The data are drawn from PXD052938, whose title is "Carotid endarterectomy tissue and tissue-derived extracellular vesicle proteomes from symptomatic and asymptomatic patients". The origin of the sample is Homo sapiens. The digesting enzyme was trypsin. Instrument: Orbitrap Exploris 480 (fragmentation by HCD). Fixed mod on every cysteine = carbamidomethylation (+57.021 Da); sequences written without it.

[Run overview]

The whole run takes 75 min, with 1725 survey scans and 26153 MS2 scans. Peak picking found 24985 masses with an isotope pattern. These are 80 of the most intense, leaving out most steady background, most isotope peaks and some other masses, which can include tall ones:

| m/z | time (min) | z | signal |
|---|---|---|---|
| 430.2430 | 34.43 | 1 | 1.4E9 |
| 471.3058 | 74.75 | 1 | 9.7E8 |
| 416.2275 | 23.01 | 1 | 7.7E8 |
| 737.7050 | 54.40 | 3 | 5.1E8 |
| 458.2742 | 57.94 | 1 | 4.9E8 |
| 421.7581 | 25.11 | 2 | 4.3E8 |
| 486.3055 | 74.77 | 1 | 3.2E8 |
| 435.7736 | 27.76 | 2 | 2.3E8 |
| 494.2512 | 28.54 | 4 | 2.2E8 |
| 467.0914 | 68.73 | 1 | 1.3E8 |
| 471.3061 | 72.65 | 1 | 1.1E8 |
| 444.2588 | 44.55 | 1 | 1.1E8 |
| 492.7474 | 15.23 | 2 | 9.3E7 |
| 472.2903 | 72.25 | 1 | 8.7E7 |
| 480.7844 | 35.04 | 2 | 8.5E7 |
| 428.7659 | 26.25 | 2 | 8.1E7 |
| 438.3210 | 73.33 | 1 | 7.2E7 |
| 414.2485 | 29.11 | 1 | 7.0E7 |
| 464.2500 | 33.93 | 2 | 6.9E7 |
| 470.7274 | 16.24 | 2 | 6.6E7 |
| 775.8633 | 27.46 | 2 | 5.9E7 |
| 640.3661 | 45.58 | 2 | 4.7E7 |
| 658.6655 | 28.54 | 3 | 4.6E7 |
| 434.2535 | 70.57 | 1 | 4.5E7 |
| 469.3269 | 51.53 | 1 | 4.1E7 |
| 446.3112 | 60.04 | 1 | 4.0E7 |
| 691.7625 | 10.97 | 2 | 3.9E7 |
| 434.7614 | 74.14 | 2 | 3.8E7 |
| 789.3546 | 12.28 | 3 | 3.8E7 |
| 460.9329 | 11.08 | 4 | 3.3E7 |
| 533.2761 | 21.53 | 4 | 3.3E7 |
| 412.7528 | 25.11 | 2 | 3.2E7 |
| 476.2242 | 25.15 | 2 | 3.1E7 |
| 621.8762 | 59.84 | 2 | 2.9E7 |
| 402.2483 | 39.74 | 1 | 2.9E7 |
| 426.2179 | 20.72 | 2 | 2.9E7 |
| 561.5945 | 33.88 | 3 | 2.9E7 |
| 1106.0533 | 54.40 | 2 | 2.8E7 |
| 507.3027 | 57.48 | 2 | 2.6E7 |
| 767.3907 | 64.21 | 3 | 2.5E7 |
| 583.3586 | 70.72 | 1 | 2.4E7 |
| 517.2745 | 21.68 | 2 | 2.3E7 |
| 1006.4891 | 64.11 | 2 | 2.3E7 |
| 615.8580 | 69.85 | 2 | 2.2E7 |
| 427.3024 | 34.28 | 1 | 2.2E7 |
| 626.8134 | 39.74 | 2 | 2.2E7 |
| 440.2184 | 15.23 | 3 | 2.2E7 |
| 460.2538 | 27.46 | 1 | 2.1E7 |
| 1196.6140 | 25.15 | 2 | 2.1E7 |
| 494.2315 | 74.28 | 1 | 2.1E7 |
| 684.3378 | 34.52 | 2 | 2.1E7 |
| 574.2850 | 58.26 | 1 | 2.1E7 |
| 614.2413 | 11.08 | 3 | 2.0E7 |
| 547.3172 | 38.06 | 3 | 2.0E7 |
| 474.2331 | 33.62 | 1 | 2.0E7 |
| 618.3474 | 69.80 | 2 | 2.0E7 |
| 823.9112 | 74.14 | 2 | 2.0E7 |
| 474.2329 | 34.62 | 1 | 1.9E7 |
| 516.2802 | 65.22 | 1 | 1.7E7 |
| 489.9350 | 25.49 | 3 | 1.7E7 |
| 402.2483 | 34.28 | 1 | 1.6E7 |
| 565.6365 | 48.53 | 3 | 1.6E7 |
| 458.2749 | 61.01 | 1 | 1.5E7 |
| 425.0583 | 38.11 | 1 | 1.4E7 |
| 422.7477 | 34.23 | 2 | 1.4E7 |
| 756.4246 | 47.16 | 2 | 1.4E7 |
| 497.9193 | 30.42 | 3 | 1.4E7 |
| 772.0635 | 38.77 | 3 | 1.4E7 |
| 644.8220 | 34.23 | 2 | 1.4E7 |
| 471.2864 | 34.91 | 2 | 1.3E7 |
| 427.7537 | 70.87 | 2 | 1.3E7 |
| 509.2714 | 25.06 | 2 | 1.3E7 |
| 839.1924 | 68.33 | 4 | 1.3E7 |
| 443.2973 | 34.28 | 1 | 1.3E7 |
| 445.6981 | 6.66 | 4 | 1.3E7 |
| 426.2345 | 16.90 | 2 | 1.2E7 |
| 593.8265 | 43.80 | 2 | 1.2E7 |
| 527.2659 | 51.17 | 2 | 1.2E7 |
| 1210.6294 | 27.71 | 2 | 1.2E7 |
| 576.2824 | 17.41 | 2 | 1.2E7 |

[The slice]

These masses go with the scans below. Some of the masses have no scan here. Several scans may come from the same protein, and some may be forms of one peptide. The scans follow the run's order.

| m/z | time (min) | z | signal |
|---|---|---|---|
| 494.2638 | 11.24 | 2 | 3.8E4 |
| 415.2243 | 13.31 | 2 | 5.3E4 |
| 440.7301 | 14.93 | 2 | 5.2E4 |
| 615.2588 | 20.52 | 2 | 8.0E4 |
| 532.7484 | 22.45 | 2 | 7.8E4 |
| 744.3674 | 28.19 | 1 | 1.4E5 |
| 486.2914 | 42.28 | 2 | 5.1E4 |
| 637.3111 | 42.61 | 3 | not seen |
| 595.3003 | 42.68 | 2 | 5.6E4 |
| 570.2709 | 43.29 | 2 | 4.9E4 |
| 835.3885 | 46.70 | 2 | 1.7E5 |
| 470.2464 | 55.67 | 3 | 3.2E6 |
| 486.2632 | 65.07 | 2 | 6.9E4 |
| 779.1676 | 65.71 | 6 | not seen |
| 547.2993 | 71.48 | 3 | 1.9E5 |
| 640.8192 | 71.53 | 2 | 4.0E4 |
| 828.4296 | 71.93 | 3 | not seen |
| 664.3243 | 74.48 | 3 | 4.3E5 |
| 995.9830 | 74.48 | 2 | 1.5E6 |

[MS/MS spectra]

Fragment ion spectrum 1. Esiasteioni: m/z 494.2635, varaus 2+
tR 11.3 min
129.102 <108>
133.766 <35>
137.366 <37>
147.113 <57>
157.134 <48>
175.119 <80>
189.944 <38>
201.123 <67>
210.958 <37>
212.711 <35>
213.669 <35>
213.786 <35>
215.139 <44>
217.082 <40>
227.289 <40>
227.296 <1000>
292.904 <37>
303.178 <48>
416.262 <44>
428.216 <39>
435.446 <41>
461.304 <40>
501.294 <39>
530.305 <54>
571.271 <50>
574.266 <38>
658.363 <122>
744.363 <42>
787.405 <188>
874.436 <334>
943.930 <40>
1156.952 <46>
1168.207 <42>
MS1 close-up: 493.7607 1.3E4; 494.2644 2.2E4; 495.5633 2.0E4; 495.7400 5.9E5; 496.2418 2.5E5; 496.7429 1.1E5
Labelled peaks: 175.119 [y1], 303.178 [y2], 416.262 [y3], 530.305 [y4], 658.363 [y5], 787.405 [y6], 874.436 [y7], 201.123 [b2]
Leading candidate: ISEQNIQR (prob. 99%)
Source protein: Apolipoprotein B-100 (APOB, P04114)

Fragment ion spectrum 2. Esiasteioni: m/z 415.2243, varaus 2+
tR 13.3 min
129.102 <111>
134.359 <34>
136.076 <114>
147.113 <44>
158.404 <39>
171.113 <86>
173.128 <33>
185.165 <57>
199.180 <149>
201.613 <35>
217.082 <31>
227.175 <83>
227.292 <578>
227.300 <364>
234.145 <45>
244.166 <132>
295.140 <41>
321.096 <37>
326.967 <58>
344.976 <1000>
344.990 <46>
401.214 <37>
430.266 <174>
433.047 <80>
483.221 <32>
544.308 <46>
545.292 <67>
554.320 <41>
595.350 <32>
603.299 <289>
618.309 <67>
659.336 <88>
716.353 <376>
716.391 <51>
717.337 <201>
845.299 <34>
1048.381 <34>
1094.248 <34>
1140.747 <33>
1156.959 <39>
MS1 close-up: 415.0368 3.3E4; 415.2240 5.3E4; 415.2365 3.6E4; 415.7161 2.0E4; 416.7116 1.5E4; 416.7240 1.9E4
Labelled peaks: 147.113 [y1], 234.145 [y2], 430.266 [y4], 544.308 [y5], 659.336 [y6], 716.353 [y7], 171.113 [b2], 129.102 [y1-H2O]
Leading candidate: LGN(deam)NPVSK (prob. 55%) or LGNN(deam)PVSK (prob. 45%)
Source protein: Apolipoprotein B-100 (APOB, P04114)

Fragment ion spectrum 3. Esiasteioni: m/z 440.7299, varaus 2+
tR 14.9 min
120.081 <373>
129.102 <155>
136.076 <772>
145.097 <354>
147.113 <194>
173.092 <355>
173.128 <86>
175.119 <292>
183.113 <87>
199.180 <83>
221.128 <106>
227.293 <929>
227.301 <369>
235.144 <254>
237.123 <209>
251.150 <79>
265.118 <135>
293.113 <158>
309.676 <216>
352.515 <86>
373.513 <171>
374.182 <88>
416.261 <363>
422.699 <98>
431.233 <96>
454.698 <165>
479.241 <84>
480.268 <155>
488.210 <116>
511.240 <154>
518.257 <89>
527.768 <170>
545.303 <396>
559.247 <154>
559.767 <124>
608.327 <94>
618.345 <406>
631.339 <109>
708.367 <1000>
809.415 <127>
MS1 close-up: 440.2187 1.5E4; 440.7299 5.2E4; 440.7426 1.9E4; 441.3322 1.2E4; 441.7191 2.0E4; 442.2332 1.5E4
Labelled peaks: 175.119 [y1], 416.261 [y3], 545.303 [y4], 708.367 [y5], 809.415 [y6], 173.092 [b2], 145.097 [a2], 136.076 [Y immonium]
Leading candidate: ATYELQR (prob. 99%)
Source protein: Apolipoprotein B-100 (APOB, P04114)

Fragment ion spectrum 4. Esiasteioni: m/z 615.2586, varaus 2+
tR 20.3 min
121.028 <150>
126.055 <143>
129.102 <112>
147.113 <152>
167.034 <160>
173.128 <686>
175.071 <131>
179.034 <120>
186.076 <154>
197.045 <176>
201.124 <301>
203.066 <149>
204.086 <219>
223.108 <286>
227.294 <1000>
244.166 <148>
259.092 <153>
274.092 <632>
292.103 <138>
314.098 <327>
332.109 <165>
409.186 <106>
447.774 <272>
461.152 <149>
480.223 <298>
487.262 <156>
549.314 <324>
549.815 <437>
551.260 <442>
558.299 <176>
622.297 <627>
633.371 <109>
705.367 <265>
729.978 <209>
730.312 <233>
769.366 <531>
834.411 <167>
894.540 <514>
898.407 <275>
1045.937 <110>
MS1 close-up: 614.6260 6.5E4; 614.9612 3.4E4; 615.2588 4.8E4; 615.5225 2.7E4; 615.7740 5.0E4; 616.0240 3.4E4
Labelled peaks: 409.186 [y3], 480.223 [y4], 551.260 [y5], 622.297 [y6], 769.366 [y7], 898.407 [y8], 203.066 [b2], 332.109 [b3], 461.152 [b4], 487.262 [y5-CH4SO], 558.299 [y6-CH4SO], 705.367 [y7-CH4SO], 834.411 [y8-CH4SO], 314.098 [b3-H2O], 175.071 [a2]
Leading candidate: N(deam)SEEFAAAM(ox)SR (prob. 99%)
Source protein: Apolipoprotein B-100 (APOB, P04114)

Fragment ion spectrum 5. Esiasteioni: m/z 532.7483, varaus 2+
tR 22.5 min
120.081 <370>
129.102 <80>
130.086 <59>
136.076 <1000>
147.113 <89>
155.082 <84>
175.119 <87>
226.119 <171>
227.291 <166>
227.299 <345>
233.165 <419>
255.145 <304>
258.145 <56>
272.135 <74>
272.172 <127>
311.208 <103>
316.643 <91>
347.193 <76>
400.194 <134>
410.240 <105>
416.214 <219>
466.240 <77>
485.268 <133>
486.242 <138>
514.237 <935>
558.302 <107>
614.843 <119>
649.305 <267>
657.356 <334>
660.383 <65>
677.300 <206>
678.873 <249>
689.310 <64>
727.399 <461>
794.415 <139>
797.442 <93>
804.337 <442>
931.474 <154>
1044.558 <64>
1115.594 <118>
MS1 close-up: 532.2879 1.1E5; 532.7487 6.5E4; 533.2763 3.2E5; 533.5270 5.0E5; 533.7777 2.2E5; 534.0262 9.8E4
Labelled peaks: 147.113 [y1], 416.214 [y4], 689.310 [y7], 804.337 [y8], 129.102 [y1-H2O], 130.086 [y1-NH3], 233.165 [a2], 120.081 [F immonium]
Leading candidate: FLDDASPGDK (prob. 90%)
Source protein: Apolipoprotein B-100 (APOB, P04114)

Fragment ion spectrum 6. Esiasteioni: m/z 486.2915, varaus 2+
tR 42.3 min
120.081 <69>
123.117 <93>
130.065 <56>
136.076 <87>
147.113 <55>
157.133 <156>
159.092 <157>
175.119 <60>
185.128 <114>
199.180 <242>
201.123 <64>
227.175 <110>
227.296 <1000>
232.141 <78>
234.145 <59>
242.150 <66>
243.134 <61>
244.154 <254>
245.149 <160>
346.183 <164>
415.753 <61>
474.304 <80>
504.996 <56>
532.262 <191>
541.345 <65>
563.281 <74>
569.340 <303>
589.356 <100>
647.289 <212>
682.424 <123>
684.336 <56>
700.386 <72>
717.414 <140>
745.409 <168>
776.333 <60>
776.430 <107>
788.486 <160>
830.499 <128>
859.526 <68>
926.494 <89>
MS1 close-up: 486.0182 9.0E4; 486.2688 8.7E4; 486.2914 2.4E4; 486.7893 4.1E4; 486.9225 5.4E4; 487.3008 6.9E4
Labelled peaks: nothing assigned
Leading candidate: no peptide assigned

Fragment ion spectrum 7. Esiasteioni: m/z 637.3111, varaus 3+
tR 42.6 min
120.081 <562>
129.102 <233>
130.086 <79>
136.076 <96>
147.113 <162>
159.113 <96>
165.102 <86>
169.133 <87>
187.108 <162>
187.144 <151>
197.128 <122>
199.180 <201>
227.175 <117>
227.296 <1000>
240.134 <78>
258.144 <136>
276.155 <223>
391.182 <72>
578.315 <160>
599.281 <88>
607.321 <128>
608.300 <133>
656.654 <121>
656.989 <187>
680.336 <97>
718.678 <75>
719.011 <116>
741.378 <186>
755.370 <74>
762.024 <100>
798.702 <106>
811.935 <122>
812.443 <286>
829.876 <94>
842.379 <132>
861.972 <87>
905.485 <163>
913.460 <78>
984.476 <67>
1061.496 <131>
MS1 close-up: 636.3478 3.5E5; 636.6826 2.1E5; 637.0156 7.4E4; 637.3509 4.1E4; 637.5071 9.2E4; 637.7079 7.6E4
Labelled peaks: 147.113 [y1], 578.315 [y6], 741.378 [y7], 913.460 [y9], 842.379 [y16++], 227.175 [b2], 129.102 [y1-H2O], 130.086 [y1-NH3], 199.180 [a2], 136.076 [Y immonium]
Leading candidate: LLLQM(ox)DSSATAYGSTVSK plus a sodium ion in place of a proton (+21.982 Da), site not determined (prob. 40%)
Source protein: Apolipoprotein B-100 (APOB, P04114), if the peptide is right

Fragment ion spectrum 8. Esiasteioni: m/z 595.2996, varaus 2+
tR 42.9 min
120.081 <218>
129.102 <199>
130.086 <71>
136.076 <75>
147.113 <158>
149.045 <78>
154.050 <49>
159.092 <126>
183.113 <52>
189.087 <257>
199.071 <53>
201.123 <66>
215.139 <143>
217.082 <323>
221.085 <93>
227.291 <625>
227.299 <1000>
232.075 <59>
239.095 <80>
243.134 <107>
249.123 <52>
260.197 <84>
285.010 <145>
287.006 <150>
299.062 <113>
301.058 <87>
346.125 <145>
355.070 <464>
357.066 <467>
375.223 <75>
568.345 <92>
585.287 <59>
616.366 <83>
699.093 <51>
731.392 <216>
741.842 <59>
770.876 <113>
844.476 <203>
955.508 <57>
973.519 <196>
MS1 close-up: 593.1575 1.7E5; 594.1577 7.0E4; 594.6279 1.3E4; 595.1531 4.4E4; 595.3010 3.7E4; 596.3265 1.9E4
Labelled peaks: 147.113 [y1], 260.197 [y2], 375.223 [y3], 616.366 [y5], 731.392 [y6], 844.476 [y7], 973.519 [y8], 217.082 [b2], 346.125 [b3], 129.102 [y1-H2O], 130.086 [y1-NH3], 955.508 [y8-H2O], 199.071 [b2-H2O], 189.087 [a2]
Leading candidate: SEELDIQDLK (prob. 99%)
Source protein: Apolipoprotein B-100 (APOB, P04114)

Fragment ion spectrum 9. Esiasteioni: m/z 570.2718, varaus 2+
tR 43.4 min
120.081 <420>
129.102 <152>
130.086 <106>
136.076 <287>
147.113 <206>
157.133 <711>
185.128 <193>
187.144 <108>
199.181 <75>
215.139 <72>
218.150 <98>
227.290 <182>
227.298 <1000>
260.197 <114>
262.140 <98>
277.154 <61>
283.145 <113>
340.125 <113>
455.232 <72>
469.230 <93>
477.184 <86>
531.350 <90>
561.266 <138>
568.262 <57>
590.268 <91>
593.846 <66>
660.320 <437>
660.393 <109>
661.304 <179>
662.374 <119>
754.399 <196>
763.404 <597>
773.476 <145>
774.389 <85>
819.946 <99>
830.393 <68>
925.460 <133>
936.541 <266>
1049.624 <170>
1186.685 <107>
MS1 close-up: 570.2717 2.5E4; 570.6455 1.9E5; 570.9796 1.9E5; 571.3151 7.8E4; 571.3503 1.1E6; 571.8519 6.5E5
Labelled peaks: 147.113 [y1], 262.140 [y2], 660.320 [y6], 129.102 [y1-H2O], 130.086 [y1-NH3], 561.266 [parent-H2O++], 120.081 [F immonium]
Leading candidate: QGFFPDSVN(deam)K (prob. 70%)
Source protein: Apolipoprotein B-100 (APOB, P04114), if the peptide is right

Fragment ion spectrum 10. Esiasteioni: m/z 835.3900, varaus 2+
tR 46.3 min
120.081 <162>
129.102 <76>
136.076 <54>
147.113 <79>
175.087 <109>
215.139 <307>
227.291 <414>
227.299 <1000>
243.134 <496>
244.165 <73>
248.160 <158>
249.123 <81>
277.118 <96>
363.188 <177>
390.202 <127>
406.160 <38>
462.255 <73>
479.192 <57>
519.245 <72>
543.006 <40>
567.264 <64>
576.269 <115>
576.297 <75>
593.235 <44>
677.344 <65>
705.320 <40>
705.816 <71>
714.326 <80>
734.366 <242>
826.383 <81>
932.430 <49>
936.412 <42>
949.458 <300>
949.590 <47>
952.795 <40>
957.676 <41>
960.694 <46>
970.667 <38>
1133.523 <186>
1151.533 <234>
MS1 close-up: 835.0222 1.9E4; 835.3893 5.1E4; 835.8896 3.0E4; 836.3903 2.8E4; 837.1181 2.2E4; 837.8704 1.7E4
Labelled peaks: 147.113 [y1], 248.160 [y2], 363.188 [y3], 462.255 [y4], 576.297 [y5], 677.344 [y6], 734.366 [y7], 949.458 [y9], 1151.533 [y10], 576.269 [y10++], 714.326 [y12++], 243.134 [b2], 390.202 [b3], 519.245 [b4], 936.412 [b7], 129.102 [y1-H2O], 932.430 [y9-NH3], 1133.523 [y10-H2O], 567.264 [y10-H2O++], 705.320 [y12-H2O++], 705.816 [y12-NH3++], 215.139 [a2], 826.383 [parent-H2O++], 249.123 [EF-CO internal], 277.118 [EF internal], 406.160 [EFE internal], 479.192 [FEW(ox) internal], 593.235 [FEW(ox)N internal], 120.081 [F immonium]
Leading candidate: IEFEW(ox)NTGTNVDTK (prob. 90%)
Source protein: Apolipoprotein B-100 (APOB, P04114)

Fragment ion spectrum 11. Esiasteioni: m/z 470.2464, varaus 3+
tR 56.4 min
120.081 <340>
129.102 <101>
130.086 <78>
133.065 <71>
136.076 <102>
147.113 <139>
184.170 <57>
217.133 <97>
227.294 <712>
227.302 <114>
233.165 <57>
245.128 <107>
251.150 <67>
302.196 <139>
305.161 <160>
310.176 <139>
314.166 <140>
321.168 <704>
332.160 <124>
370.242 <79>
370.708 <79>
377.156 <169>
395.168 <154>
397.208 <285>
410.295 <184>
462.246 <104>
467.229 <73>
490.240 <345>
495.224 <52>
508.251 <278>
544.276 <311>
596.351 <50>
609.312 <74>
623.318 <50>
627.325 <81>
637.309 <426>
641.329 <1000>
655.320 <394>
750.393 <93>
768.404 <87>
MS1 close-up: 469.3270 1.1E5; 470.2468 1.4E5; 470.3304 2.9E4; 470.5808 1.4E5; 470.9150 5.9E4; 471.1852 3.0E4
Labelled peaks: 147.113 [y1], 310.176 [y2], 397.208 [y3], 544.276 [y4], 641.329 [y5], 321.168 [y5++], 395.168 [b3], 508.251 [b4], 655.320 [b5], 768.404 [b6], 129.102 [y1-H2O], 130.086 [y1-NH3], 623.318 [y5-H2O], 377.156 [b3-H2O], 490.240 [b4-H2O], 637.309 [b5-H2O], 750.393 [b6-H2O], 627.325 [a5], 217.133 [PF-CO internal], 245.128 [PF internal], 251.150 [HL internal], 332.160 [PFS internal], 495.224 [PFSY internal], 120.081 [F immonium], 136.076 [Y immonium]
Leading candidate: EQHLFLPFSYK (prob. 99%)
Source protein: Apolipoprotein B-100 (APOB, P04114)

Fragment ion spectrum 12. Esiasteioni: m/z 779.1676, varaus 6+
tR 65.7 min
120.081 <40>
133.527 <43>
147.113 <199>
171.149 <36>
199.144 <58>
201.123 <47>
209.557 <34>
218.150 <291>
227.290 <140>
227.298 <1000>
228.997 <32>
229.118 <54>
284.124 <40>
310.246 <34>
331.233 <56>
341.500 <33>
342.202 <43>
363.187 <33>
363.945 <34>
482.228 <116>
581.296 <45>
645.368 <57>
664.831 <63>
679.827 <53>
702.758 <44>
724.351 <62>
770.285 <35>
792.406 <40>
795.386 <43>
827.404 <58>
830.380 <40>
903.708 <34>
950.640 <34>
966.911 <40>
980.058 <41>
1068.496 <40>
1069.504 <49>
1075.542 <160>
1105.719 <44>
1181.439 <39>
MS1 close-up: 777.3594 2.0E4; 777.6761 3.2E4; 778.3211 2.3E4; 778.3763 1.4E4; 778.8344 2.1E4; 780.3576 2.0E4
Labelled peaks: nothing assigned
Leading candidate: none found

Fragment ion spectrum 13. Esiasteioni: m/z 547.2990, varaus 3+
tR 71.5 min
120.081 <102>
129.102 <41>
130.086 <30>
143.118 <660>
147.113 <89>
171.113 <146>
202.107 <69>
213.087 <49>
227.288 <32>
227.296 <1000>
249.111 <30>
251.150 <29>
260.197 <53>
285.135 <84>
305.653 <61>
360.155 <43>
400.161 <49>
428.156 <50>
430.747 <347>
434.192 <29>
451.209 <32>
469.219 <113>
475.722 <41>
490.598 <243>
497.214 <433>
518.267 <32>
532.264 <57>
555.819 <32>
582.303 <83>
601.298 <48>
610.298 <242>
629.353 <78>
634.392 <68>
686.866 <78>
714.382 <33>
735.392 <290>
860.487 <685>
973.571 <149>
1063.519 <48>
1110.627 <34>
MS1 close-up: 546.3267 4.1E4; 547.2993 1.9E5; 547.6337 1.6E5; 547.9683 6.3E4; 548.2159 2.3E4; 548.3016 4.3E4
Labelled peaks: 147.113 [y1], 260.197 [y2], 634.392 [y5], 860.487 [y7], 430.747 [y7++], 973.571 [y8], 1110.627 [y9], 555.819 [y9++], 629.353 [y10++], 686.866 [y11++], 735.392 [y12++], 490.598 [y12+++], 171.113 [b2], 129.102 [y1-H2O], 130.086 [y1-NH3], 143.118 [a2], 213.087 [PD internal], 251.150 [HI internal], 285.135 [FH internal], 360.155 [PDF internal], 400.161 [DFH internal], 497.214 [PDFH internal], 601.298 [PENLF internal], 610.298 [PDFHI internal], 714.382 [PENLFL internal], 120.081 [F immonium]
Leading candidate: GLPDFHIPENLFLK (prob. 99%)
Source protein: Apolipoprotein B-100 (APOB, P04114)

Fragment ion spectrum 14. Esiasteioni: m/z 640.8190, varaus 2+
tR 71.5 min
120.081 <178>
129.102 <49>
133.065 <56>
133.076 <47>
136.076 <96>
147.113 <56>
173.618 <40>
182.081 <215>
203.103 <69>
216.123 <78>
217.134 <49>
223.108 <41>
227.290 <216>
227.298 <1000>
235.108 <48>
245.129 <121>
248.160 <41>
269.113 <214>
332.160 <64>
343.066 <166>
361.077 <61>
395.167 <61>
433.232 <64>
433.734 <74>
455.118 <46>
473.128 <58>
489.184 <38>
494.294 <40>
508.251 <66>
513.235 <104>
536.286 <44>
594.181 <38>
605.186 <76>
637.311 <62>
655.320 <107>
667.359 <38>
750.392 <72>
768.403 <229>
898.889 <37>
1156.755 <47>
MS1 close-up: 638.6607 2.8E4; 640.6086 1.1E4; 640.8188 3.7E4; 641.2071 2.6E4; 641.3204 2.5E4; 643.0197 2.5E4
Relative to scan 11, the neutral mass is about 128.09 Da lighter. Shared peaks include that scan's b3, b4, b5 and b6. Shifted by that mass: that scan's y2 to 182.081 (y1 here), y3 to 269.113 (y2 here), y5 to 513.235 (y4 here).
Labelled peaks: 182.081 [y1], 269.113 [y2], 513.235 [y4], 395.167 [b3], 508.251 [b4], 655.320 [b5], 768.403 [b6], 433.232 [b7++], 637.311 [b5-H2O], 750.392 [b6-H2O], 332.160 [PFS internal], 120.081 [F immonium], 136.076 [Y immonium]
Leading candidate: EQHLFLPFSY (prob. 99%)
Source protein: Apolipoprotein B-100 (APOB, P04114)

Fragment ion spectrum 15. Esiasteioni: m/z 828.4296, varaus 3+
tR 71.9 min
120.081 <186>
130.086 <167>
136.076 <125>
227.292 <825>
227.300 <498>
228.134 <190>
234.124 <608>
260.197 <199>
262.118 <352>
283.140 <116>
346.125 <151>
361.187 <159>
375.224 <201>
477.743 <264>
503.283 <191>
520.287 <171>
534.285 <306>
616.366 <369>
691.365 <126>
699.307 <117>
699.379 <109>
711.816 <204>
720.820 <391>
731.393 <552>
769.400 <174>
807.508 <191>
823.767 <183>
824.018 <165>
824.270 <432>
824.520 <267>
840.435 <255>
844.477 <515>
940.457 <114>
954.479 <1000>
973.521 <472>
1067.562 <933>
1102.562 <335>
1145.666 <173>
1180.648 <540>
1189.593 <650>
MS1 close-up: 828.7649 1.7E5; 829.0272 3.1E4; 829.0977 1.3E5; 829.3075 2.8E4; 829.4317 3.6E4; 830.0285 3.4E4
Against scan 8, this peptide measures about 1293.68 Da heavier. Shared peaks include scan 8's y2, y3, y5, y6, y7 and y8.
Labelled peaks: 260.197 [y2], 375.224 [y3], 503.283 [y4], 616.366 [y5], 731.393 [y6], 844.477 [y7], 973.521 [y8], 1102.562 [y9], 1189.593 [y10], 262.118 [b2], 361.187 [b3], 769.400 [b7], 840.435 [b8], 954.479 [b9], 477.743 [b9++], 1067.562 [b10], 534.285 [b10++], 1180.648 [b11], 691.365 [b13++], 130.086 [y1-NH3], 234.124 [a2], 228.134 [NI internal], 346.125 [SEE internal], 120.081 [F immonium]
Leading candidate: NFVASHIANILNSEELDIQDLK (prob. 99%)
Source protein: Apolipoprotein B-100 (APOB, P04114)

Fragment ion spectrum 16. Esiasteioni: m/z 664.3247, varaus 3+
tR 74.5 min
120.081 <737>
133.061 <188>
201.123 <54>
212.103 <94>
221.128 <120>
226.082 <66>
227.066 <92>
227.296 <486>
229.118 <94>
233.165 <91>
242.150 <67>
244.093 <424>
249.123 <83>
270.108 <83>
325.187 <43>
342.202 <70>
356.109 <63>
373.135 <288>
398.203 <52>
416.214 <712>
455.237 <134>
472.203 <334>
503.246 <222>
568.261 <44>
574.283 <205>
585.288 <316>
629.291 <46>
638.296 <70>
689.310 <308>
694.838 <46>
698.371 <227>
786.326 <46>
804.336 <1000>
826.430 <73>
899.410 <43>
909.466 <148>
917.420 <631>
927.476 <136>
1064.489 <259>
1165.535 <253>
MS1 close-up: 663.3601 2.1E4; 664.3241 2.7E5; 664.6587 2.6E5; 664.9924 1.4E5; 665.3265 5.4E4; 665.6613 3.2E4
Relative to scan 5, the neutral mass is about 926.47 Da heavier. Shared peaks include scan 5's y4, y7 and y8.
Labelled peaks: 416.214 [y4], 503.246 [y5], 574.283 [y6], 689.310 [y7], 804.336 [y8], 917.420 [y9], 1064.489 [y10], 1165.535 [y11], 244.093 [b2], 373.135 [b3], 472.203 [b4], 585.288 [b5], 698.371 [b6], 826.430 [b7], 927.476 [b8], 398.203 [y4-H2O], 786.326 [y8-H2O], 899.410 [y9-H2O], 638.296 [y12-H2O++], 694.838 [y13-H2O++], 226.082 [b2-H2O], 227.066 [b2-NH3], 356.109 [b3-NH3], 568.261 [b5-NH3], 909.466 [b8-H2O], 201.123 [EV-CO internal], 221.128 [TF-CO internal], 229.118 [EV internal], 242.150 [LQ internal], 249.123 [TF internal], 270.108 [PGD internal], 342.202 [EVL internal], 120.081 [F immonium]
Leading candidate: DQEVLLQTFLDDASPGDK (prob. 99%)
Source protein: Apolipoprotein B-100 (APOB, P04114)

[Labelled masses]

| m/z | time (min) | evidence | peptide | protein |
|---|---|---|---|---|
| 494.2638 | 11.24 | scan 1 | ISEQNIQR | APOB |
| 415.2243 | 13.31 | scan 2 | LGN(deam)NPVSK (site uncertain) | APOB |
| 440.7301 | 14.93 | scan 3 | ATYELQR | APOB |
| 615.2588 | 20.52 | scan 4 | N(deam)SEEFAAAM(ox)SR | APOB |
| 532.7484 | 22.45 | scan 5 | FLDDASPGDK | APOB |
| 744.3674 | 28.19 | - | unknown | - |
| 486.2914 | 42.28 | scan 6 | unknown | - |
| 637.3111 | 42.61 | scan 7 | LLLQM(ox)DSSATAYGSTVSK + a sodium ion in place of a proton (+21.982 Da) (site open) (only a guess) | APOB, if the peptide is right |
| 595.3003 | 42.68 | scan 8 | SEELDIQDLK | APOB |
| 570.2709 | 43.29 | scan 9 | QGFFPDSVN(deam)K (uncertain) | APOB, if the peptide is right |
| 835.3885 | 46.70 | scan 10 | IEFEW(ox)NTGTNVDTK | APOB |
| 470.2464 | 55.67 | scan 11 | EQHLFLPFSYK | APOB |
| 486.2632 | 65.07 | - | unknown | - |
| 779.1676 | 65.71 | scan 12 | unknown | - |
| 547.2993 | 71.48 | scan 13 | GLPDFHIPENLFLK | APOB |
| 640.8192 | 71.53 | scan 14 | EQHLFLPFSY | APOB |
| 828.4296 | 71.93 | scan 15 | NFVASHIANILNSEELDIQDLK | APOB |
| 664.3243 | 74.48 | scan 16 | DQEVLLQTFLDDASPGDK | APOB |
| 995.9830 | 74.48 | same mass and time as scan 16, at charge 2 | DQEVLLQTFLDDASPGDK | APOB |

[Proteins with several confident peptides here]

- Scans 1, 2, 3, 4, 5, 8, 10, 11, 13, 14, 15 and 16: 12 peptides of Apolipoprotein B-100 (APOB, P04114). These scans cover residues 118-128, 263-273, 337-344, 540-557, 591-612, 1018-1024, 1174-1187, 1267-1280 and 1443-1450 of its 4563 residues. Scans 7 and 9 may belong here too.